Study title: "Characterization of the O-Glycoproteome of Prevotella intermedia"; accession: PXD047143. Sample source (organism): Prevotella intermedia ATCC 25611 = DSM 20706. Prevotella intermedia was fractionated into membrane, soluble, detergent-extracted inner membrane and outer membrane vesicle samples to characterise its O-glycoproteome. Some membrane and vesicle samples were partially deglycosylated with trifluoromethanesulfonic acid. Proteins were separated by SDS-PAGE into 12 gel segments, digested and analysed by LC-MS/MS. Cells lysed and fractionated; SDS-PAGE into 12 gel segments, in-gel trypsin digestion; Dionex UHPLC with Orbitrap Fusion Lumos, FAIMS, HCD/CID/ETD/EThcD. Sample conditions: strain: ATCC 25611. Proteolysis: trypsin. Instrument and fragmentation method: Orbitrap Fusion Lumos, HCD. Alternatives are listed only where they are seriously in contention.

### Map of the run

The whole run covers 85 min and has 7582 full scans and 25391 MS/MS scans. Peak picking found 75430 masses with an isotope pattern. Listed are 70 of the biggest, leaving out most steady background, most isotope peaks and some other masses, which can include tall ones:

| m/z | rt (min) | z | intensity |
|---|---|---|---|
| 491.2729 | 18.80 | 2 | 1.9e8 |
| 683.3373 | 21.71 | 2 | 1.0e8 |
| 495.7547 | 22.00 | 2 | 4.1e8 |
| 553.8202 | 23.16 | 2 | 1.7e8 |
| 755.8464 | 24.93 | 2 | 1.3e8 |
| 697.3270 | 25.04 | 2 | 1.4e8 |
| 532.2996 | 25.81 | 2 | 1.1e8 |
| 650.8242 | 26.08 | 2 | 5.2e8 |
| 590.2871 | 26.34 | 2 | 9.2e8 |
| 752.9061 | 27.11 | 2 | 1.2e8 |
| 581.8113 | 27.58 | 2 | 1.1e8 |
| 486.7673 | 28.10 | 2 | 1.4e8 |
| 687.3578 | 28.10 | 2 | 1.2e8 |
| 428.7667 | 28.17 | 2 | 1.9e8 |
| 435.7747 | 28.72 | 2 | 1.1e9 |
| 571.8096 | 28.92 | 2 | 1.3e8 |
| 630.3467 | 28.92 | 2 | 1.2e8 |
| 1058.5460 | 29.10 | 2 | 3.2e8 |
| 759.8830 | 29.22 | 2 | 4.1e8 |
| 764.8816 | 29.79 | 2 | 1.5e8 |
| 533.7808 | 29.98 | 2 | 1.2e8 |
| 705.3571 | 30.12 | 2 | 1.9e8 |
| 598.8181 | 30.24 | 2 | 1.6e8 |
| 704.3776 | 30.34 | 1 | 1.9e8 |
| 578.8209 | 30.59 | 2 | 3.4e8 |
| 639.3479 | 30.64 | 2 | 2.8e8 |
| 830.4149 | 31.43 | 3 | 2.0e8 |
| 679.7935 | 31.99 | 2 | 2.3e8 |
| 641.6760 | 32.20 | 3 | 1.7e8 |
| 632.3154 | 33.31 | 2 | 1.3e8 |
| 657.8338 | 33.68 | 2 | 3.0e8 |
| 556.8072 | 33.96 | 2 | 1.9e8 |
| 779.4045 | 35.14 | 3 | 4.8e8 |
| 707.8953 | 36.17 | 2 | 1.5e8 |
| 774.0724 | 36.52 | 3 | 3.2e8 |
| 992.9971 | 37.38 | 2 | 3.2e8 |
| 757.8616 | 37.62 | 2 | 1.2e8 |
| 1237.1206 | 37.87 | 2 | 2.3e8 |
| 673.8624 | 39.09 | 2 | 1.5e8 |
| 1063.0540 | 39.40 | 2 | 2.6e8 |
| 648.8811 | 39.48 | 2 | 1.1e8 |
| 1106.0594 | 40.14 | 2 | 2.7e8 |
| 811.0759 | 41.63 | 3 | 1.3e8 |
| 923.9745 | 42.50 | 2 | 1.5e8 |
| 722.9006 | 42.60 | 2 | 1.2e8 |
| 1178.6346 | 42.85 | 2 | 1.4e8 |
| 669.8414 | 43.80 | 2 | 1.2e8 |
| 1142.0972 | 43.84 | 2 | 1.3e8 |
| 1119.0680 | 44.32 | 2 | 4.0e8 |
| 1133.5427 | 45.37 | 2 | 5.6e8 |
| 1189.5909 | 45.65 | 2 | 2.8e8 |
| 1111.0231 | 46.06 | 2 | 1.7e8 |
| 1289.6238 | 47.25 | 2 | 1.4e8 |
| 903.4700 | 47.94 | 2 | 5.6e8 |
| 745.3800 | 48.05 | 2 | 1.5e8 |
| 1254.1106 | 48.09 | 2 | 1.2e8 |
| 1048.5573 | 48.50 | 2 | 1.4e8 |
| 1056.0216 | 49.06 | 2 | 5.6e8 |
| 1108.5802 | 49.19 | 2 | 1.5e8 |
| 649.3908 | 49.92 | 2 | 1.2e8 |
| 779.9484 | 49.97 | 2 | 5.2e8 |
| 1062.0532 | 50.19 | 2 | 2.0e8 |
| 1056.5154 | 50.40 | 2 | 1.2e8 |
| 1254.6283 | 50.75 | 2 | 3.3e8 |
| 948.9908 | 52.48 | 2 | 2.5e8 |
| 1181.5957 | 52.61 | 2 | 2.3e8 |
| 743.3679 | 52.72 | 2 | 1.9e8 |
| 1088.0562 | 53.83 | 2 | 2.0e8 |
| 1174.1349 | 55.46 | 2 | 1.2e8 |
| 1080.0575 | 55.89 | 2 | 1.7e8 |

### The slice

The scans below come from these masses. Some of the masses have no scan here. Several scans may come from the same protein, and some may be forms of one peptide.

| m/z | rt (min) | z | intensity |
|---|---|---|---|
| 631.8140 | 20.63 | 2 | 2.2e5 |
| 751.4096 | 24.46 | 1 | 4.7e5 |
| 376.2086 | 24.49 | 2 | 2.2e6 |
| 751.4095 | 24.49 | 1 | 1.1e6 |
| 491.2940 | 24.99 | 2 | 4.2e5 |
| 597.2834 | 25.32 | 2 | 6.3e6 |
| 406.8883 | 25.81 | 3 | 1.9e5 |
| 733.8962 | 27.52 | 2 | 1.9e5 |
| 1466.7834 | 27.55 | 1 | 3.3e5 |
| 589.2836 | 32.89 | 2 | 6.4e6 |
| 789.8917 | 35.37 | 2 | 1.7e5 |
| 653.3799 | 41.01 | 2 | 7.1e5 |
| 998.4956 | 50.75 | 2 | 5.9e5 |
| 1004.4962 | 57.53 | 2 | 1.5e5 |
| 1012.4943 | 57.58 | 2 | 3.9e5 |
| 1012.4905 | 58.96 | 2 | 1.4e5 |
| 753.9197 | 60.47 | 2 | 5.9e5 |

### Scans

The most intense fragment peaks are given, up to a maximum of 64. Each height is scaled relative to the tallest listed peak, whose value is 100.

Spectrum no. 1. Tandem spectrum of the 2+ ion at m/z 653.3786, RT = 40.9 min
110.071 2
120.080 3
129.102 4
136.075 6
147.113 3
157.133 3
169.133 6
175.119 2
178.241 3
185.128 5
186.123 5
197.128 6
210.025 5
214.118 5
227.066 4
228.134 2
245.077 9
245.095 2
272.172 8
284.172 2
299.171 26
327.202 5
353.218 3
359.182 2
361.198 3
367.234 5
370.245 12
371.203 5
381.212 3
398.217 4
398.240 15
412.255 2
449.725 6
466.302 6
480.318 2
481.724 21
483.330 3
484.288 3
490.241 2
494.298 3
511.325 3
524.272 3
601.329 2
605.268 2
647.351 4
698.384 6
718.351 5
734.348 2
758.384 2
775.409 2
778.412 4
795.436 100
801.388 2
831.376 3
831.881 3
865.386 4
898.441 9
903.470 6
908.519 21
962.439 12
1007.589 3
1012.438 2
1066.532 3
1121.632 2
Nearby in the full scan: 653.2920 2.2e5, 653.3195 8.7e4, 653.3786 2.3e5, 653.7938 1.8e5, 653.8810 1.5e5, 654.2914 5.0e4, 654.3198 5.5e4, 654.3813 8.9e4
Best hit: ALNVLPPSIEPR, very strong, 99%
From: Cysteine--tRNA ligase (cysS, A0AAD1BGZ8)
Peak annotations:
175.119  y1
272.172  y2
601.329  y5
698.384  y6
795.436  y7
398.217  y7++
908.519  y8
1007.589  y9
1121.632  y10
185.128  b2
299.171  b3
398.240  b4
511.325  b5
778.412  y7-NH3
381.212  b4-NH3
494.298  b5-NH3
157.133  a2
370.245  a4
483.330  a5
186.123  internal-NV-CO
214.118  internal-NV
228.134  internal-LN
327.202  internal-LNV
524.272  internal-PPSIE
Further peaks fit a co-eluting peptide: EDVPM[+15.9949]LDEWR, charge 2, m/z 653.29; its peaks: b2 245.077, y2 361.198, y3 490.241, y4 605.268, y5 718.351, y6 865.386, y7 962.439

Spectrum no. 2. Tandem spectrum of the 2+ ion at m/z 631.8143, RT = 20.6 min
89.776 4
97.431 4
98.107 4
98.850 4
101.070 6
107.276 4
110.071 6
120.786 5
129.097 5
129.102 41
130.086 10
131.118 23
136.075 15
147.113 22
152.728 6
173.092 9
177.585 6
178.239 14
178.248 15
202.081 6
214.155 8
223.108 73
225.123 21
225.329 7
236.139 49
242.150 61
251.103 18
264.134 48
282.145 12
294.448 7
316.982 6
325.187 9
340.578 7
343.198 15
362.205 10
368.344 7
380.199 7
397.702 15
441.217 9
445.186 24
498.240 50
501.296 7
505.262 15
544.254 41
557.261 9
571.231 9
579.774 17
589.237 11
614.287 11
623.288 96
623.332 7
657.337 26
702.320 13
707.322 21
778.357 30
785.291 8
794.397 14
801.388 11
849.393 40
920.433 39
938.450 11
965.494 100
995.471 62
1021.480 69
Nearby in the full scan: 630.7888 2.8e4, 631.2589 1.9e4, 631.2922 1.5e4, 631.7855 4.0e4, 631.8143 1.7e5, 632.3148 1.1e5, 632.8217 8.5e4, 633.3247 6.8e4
Best hit: IQTAAASDE[+14.0157]NTK, strong, 90%
From: Cysteine--tRNA ligase (cysS, A0AAD1BGZ8)
Peak annotations:
147.113  y1
362.205  y3
505.262  y4
707.322  y6
778.357  y7
849.393  y8
920.433  y9
1021.480  y10
242.150  b2
343.198  b3
129.102  y1-H2O
130.086  y1-NH3
225.123  b2-NH3
325.187  b3-H2O
214.155  a2
101.070  immonium Q

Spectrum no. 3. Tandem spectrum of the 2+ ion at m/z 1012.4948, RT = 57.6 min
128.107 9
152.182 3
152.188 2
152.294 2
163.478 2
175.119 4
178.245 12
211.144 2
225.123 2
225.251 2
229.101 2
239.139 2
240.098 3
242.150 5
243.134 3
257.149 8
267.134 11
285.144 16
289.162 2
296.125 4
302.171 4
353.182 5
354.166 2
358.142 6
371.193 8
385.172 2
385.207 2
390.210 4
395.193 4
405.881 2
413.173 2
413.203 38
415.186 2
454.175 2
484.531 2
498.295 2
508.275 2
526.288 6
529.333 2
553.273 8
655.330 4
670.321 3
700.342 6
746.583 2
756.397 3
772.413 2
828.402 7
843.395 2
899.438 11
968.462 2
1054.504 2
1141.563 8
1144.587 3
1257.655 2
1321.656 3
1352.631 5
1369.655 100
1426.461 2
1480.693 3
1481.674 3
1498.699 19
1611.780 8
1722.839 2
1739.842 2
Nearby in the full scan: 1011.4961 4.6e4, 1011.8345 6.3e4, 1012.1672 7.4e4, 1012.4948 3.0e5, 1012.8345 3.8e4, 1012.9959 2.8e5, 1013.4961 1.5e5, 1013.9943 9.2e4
Best hit: [+42.0106]-LEQLEPMEIAQFYTNR, strong, 85%
From: Cysteine--tRNA ligase (cysS, A0AAD1BGZ8)
Peak annotations:
175.119  y1
289.162  y2
390.210  y3
553.273  y4
700.342  y5
828.402  y6
899.438  y7
1141.563  y9
1369.655  y11
1498.699  y12
1611.780  y13
1739.842  y14
285.144  b2
413.203  b3
526.288  b4
655.330  b5
1352.631  y11-NH3
1480.693  y12-H2O
1481.674  y12-NH3
267.134  b2-H2O
395.193  b3-H2O
508.275  b4-H2O
128.107  a1
257.149  a2
385.207  a3
498.295  a4
225.123  internal-LE-H2O
229.101  internal-PM
242.150  internal-QL
243.134  internal-LE
353.182  internal-EQL-H2O
358.142  internal-EPM
371.193  internal-EQL
670.321  internal-PMEIAQ

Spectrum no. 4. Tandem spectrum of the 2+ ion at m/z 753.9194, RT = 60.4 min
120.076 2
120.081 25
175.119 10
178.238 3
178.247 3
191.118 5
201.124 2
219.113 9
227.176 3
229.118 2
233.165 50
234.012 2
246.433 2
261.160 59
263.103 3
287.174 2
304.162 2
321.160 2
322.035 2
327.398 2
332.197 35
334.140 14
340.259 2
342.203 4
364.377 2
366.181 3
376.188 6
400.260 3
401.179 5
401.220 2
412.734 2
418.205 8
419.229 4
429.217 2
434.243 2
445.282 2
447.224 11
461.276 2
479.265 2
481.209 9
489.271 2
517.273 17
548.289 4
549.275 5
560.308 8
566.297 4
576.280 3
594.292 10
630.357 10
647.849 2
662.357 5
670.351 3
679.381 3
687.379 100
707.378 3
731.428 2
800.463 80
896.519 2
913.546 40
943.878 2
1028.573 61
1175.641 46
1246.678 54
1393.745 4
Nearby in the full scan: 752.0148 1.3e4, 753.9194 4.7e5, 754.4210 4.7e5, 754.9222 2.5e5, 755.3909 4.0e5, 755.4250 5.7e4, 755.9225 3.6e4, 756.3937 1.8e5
Best hit: LFAFDILGLVNER, very strong, 99%
From: Cysteine--tRNA ligase (cysS, A0AAD1BGZ8)
Peak annotations:
175.119  y1
304.162  y2
418.205  y3
517.273  y4
630.357  y5
687.379  y6
800.463  y7
913.546  y8
1028.573  y9
1175.641  y10
1246.678  y11
1393.745  y12
261.160  b2
332.197  b3
479.265  b4
594.292  b5
707.378  b6
401.179  y3-NH3
670.351  y6-NH3
896.519  y8-NH3
576.280  b5-H2O
233.165  a2
566.297  a5
679.381  a6
191.118  internal-FA-CO
201.124  internal-DI-CO
219.113  internal-FA
227.176  internal-IL
229.118  internal-DI
263.103  internal-FD
334.140  internal-AFD
342.203  internal-DIL
366.181  internal-FAF
376.188  internal-FDI
447.224  internal-AFDI
481.209  internal-FAFD
489.271  internal-FDIL
120.081  immonium F

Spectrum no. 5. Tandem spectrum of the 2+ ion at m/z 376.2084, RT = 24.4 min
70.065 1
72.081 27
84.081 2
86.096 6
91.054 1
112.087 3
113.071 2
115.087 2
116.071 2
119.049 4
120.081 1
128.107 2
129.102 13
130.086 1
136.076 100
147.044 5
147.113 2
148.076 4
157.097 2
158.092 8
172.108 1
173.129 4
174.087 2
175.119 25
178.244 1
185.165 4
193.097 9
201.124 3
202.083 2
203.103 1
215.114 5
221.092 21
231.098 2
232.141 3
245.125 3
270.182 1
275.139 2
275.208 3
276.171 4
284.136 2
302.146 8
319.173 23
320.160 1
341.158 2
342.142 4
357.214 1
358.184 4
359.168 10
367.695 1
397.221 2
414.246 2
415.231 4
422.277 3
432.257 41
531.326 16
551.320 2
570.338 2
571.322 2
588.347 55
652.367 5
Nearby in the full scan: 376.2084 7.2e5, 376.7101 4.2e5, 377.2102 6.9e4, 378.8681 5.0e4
Best hit: YGVLSGR, very strong, 99%
From: Cysteine--tRNA ligase (cysS, A0AAD1BGZ8)
Peak annotations:
175.119  y1
232.141  y2
319.173  y3
432.257  y4
531.326  y5
588.347  y6
221.092  b2
320.160  b3
158.092  y1-NH3
215.114  y2-NH3
414.246  y4-H2O
570.338  y6-H2O
571.322  y6-NH3
302.146  b3-H2O
415.231  b4-H2O
193.097  a2
367.695  p-NH3++
129.102  internal-GV-CO
157.097  internal-GV
173.129  internal-LS-CO
201.124  internal-LS
270.182  internal-GVL
357.214  internal-GVLS
72.081  immonium V
86.096  immonium L/I
112.087  immonium R-NH3
136.076  immonium Y

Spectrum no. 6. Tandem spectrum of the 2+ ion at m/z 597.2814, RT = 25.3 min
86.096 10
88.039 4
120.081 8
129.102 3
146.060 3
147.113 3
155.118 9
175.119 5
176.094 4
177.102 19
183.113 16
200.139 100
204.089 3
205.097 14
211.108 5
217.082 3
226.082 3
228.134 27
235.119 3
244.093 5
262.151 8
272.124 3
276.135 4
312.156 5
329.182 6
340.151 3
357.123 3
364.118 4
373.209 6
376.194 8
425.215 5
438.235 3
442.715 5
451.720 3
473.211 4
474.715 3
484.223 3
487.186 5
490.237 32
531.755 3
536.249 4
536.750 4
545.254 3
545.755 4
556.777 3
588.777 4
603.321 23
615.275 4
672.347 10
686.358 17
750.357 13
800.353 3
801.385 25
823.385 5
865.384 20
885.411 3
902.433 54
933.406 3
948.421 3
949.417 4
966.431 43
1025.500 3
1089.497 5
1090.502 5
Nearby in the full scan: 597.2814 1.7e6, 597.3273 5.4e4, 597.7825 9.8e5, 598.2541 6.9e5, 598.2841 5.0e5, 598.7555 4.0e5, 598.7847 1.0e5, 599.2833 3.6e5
Best hit: NLTDM[+15.9949]INNSR, very strong, 99%
From: Cysteine--tRNA ligase (cysS, A0AAD1BGZ8)
Peak annotations:
175.119  y1
262.151  y2
376.194  y3
490.237  y4
603.321  y5
750.357  y6
865.384  y7
966.431  y8
228.134  b2
329.182  b3
473.211  y4-NH3
686.358  y6-CH4SO
801.385  y7-CH4SO
902.433  y8-CH4SO
948.421  y8-H2O
474.715  y8-H2O++
211.108  b2-NH3
312.156  b3-NH3
200.139  a2
217.082  internal-TD
364.118  internal-TDM[+15.9949]
86.096  immonium L/I
88.039  immonium D

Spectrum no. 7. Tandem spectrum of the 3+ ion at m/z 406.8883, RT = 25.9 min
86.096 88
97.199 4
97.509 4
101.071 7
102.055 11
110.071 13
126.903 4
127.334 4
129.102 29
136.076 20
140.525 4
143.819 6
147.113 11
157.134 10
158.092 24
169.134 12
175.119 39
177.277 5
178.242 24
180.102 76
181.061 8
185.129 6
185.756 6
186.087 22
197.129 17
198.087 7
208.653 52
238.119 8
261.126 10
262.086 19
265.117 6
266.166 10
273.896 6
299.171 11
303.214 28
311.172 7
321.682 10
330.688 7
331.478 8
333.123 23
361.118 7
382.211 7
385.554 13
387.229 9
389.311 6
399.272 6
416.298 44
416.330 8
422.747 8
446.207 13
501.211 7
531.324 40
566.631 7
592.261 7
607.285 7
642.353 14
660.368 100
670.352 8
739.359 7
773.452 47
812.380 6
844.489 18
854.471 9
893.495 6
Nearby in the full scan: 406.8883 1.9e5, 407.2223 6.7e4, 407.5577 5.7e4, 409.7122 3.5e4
Best hit: LM[+15.9949]NAIEDLKR, very strong, 99%
From: Cysteine--tRNA ligase (cysS, A0AAD1BGZ8)
Peak annotations:
175.119  y1
303.214  y2
416.298  y3
208.653  y3++
531.324  y4
266.166  y4++
660.368  y5
330.688  y5++
773.452  y6
387.229  y6++
844.489  y7
422.747  y7++
261.126  b2
446.207  b4
158.092  y1-NH3
399.272  y3-NH3
642.353  y5-H2O
321.682  y5-H2O++
197.129  b2-CH4SO
311.172  b3-CH4SO
382.211  b4-CH4SO
739.359  b7-CH4SO
385.554  p-CH4SO+++
157.134  internal-AI-CO
185.129  internal-AI
186.087  internal-NA
262.086  internal-M[+15.9949]N
299.171  internal-NAI
333.123  internal-M[+15.9949]NA
86.096  immonium L/I
102.055  immonium E

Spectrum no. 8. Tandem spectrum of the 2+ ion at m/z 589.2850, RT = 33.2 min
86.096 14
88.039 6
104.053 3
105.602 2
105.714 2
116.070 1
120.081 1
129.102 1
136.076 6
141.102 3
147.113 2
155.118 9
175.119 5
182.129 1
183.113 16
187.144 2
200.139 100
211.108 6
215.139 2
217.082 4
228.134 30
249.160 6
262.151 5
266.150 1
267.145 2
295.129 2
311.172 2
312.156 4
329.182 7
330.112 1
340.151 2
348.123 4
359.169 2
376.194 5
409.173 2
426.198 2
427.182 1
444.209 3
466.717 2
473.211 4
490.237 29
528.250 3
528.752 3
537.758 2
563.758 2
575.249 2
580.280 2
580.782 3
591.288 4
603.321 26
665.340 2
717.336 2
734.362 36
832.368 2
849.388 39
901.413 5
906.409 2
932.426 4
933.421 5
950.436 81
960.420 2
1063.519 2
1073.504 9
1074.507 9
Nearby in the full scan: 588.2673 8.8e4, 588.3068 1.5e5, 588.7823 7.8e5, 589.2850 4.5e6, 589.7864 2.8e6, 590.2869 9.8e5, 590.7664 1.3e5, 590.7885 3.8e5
Compared with scan 6, this peptide measures about 15.99 Da lighter. Recurring here: scan 6's b2, b3, y1, y2, y3, y4 and y5. Moved by the same mass: scan 6's y6 to 734.362, y7 to 849.388, y8 to 950.436.
Best hit: NLTDMINNSR, very strong, 99%
From: Cysteine--tRNA ligase (cysS, A0AAD1BGZ8)
Peak annotations:
175.119  y1
262.151  y2
376.194  y3
490.237  y4
603.321  y5
734.362  y6
849.388  y7
950.436  y8
1063.519  y9
228.134  b2
329.182  b3
444.209  b4
575.249  b5
359.169  y3-NH3
473.211  y4-NH3
717.336  y6-NH3
832.368  y7-NH3
932.426  y8-H2O
466.717  y8-H2O++
211.108  b2-NH3
311.172  b3-H2O
312.156  b3-NH3
426.198  b4-H2O
427.182  b4-NH3
200.139  a2
580.280  p-H2O++
187.144  internal-LT-CO
215.139  internal-LT
217.082  internal-TD
330.112  internal-TDM-H2O
348.123  internal-TDM
86.096  immonium L/I
88.039  immonium D
104.053  immonium M

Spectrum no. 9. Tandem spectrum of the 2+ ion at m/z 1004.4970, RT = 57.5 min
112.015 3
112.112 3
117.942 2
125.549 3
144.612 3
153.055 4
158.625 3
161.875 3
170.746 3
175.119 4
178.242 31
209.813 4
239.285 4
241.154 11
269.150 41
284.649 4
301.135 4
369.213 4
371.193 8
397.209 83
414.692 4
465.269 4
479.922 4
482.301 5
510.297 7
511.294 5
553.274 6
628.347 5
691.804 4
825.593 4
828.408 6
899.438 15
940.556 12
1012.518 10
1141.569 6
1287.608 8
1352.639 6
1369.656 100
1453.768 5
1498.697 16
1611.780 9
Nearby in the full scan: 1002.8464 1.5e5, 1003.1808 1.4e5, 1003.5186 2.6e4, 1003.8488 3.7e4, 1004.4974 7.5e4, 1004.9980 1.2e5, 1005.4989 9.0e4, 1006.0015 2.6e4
Compared with scan 3, the neutral mass is about 16.00 Da lighter. The peaks in common include that scan's y1, y4, y6, y7, y9, y11, y12 and y13. Moved by the same mass: that scan's b2 to 269.150, b3 to 397.209, b4 to 510.297.
Best hit: [+26.0157]-LEQLEPMEIAQFYTNR, strong, 90%
From: Cysteine--tRNA ligase (cysS, A0AAD1BGZ8)
Peak annotations:
175.119  y1
553.274  y4
828.408  y6
899.438  y7
1012.518  y8
1141.569  y9
1369.656  y11
1498.697  y12
1611.780  y13
269.150  b2
397.209  b3
510.297  b4
1352.639  y11-NH3
112.112  a1
241.154  a2
369.213  a3
482.301  a4
371.193  internal-EQL

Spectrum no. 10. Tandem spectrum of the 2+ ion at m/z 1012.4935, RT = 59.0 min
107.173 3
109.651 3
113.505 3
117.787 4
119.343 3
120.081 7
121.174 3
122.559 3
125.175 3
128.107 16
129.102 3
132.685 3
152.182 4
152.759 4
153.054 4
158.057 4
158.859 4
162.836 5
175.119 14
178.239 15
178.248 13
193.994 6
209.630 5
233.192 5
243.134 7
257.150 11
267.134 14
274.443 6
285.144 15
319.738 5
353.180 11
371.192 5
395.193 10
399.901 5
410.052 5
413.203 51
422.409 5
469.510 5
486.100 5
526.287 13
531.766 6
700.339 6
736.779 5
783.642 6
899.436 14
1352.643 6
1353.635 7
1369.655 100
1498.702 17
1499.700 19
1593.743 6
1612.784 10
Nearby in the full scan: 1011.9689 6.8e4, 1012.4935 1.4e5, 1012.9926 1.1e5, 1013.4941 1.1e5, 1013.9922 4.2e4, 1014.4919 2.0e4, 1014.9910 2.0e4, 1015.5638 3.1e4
Best hit: [+42.0106]-LEQLEPMEIAQFYTNR, weak, 40%
From: Cysteine--tRNA ligase (cysS, A0AAD1BGZ8), if the peptide is right
Peak annotations:
175.119  y1
700.339  y5
899.436  y7
1369.655  y11
1498.702  y12
285.144  b2
413.203  b3
526.287  b4
267.134  b2-H2O
395.193  b3-H2O
128.107  a1
257.150  a2
243.134  internal-LE
353.180  internal-EQL-H2O
371.192  internal-EQL
120.081  immonium F
1499.700  y12 isotope

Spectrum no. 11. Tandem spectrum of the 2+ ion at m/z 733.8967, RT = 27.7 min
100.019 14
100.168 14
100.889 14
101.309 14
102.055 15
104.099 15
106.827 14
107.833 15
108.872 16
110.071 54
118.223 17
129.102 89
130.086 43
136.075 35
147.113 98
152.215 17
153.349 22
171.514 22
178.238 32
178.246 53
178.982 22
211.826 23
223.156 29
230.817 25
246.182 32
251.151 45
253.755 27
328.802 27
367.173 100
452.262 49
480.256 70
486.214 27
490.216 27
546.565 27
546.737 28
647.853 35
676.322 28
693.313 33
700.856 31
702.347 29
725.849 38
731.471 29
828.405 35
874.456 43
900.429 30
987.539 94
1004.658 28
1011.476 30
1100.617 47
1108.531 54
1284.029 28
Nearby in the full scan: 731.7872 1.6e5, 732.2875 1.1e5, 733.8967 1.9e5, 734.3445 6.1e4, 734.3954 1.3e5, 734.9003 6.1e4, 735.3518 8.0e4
Best hit: ATGHIIEQEELVK, very strong, 99%
From: Cysteine--tRNA ligase (cysS, A0AAD1BGZ8)
Peak annotations:
147.113  y1
246.182  y2
874.456  y7
987.539  y8
1100.617  y9
647.853  y11++
367.173  b4
480.256  b5
1108.531  b10
129.102  y1-H2O
130.086  y1-NH3
452.262  a5
102.055  immonium E
110.071  immonium H

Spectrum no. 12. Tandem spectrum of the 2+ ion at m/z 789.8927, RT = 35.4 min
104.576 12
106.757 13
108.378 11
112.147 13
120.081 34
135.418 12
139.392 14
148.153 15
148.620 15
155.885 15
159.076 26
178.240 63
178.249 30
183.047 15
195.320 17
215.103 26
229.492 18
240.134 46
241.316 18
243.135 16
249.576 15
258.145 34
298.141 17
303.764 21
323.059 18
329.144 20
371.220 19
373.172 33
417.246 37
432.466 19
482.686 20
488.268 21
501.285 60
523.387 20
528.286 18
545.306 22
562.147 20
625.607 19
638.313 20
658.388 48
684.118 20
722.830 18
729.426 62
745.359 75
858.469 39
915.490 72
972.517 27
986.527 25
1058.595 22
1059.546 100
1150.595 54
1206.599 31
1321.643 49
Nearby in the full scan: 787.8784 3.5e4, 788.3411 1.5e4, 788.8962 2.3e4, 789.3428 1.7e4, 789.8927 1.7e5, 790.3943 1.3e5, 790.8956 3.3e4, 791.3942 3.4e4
Best hit: GTVDFSNEALQAAQK, very strong, 99%
From: Cysteine--tRNA ligase (cysS, A0AAD1BGZ8)
Peak annotations:
417.246  y4
545.306  y5
658.388  y6
729.426  y7
858.469  y8
972.517  y9
1059.546  y10
1206.599  y11
1321.643  y12
159.076  b2
258.145  b3
373.172  b4
240.134  b3-H2O
120.081  immonium F

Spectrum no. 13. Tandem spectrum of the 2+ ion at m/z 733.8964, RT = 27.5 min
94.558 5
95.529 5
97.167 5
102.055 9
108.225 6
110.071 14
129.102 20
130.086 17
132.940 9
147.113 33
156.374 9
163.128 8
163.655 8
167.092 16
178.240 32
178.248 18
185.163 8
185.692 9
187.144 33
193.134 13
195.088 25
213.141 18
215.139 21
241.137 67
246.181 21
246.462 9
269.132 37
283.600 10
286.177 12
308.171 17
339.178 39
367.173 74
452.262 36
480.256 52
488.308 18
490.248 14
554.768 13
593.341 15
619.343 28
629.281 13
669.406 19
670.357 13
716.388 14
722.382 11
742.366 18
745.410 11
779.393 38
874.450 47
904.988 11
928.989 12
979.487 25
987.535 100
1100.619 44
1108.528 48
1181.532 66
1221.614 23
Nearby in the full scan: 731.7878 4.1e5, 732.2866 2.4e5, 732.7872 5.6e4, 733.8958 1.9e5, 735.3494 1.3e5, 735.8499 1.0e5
Same precursor as scan 11 and at about the same time. Shared peaks include scan 11's b4, b5, b10, y1, y2, y7, y8 and y9.
Best hit: ATGHIIEQEELVK, very strong, 99%
From: Cysteine--tRNA ligase (cysS, A0AAD1BGZ8)
Peak annotations:
147.113  y1
246.181  y2
488.308  y4
745.410  y6
874.450  y7
987.535  y8
1100.619  y9
619.343  y10++
367.173  b4
480.256  b5
593.341  b6
722.382  b7
979.487  b9
490.248  b9++
1108.528  b10
554.768  b10++
1221.614  b11
129.102  y1-H2O
130.086  y1-NH3
339.178  a4
452.262  a5
167.092  internal-GH-CO
195.088  internal-GH
308.171  internal-GHI
102.055  immonium E
110.071  immonium H

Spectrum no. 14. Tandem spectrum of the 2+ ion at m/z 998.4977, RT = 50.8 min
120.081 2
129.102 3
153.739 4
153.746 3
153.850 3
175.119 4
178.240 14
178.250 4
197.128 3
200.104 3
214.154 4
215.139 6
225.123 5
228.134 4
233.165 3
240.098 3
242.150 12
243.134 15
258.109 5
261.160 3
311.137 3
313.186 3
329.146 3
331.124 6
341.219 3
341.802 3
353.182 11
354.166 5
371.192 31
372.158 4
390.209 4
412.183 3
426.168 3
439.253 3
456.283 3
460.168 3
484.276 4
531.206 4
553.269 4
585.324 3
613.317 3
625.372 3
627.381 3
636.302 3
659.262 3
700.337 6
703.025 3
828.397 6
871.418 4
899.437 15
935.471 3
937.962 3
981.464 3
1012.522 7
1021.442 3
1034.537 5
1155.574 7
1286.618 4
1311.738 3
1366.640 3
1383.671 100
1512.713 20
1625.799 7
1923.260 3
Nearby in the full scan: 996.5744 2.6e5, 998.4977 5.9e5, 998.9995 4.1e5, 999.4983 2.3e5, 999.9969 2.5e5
Relative to scan 9, this peptide measures about 12.00 Da lighter. Shared peaks include that scan's y1, y4, y6, y7 and y8.
Best hit: LEQLEPME[+14.0157]IAQFYTNR, strong, 90%
From: Cysteine--tRNA ligase (cysS, A0AAD1BGZ8)
Peak annotations:
175.119  y1
390.209  y3
553.269  y4
700.337  y5
828.397  y6
899.437  y7
1012.522  y8
1155.574  y9
1286.618  y10
1383.671  y11
1512.713  y12
1625.799  y13
243.134  b2
371.192  b3
484.276  b4
613.317  b5
1366.640  y11-NH3
225.123  b2-H2O
353.182  b3-H2O
354.166  b3-NH3
215.139  a2
456.283  a4
585.324  a5
200.104  internal-AQ
214.154  internal-QL-CO
240.098  internal-EQ-H2O
242.150  internal-QL
258.109  internal-EQ
311.137  internal-FY
313.186  internal-IAQ
372.158  internal-PME[+14.0157]
120.081  immonium F

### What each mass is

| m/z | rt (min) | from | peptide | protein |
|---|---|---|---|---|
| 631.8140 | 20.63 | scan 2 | IQTAAASDE[+14.0157]NTK | cysS |
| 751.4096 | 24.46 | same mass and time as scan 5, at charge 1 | YGVLSGR | cysS |
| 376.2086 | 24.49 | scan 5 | YGVLSGR | cysS |
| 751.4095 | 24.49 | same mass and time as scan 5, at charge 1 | YGVLSGR | cysS |
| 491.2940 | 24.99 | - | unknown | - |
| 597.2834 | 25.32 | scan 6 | NLTDM[+15.9949]INNSR | cysS |
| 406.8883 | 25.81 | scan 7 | LM[+15.9949]NAIEDLKR | cysS |
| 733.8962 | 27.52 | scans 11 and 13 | ATGHIIEQEELVK | cysS |
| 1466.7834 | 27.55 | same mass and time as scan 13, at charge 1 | ATGHIIEQEELVK | cysS |
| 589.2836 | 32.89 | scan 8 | NLTDMINNSR | cysS |
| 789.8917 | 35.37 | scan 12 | GTVDFSNEALQAAQK | cysS |
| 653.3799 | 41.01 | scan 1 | ALNVLPPSIEPR | cysS |
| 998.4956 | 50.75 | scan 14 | LEQLEPME[+14.0157]IAQFYTNR | cysS |
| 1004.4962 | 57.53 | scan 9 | [+26.0157]-LEQLEPMEIAQFYTNR | cysS |
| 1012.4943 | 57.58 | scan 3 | [+42.0106]-LEQLEPMEIAQFYTNR | cysS |
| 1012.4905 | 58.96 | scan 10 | [+42.0106]-LEQLEPMEIAQFYTNR (only a guess) | cysS, if the peptide is right |
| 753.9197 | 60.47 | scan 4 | LFAFDILGLVNER | cysS |

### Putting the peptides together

- Scans 1, 2, 3, 4, 5, 6, 7, 8, 9, 11, 12, 13 and 14: 9 peptides of Cysteine--tRNA ligase (cysS, A0AAD1BGZ8). These scans cover residues 92-107, 114-138, 166-182, 324-338, 343-364 and 422-434 of its 495 residues. Scan 10 may belong here too.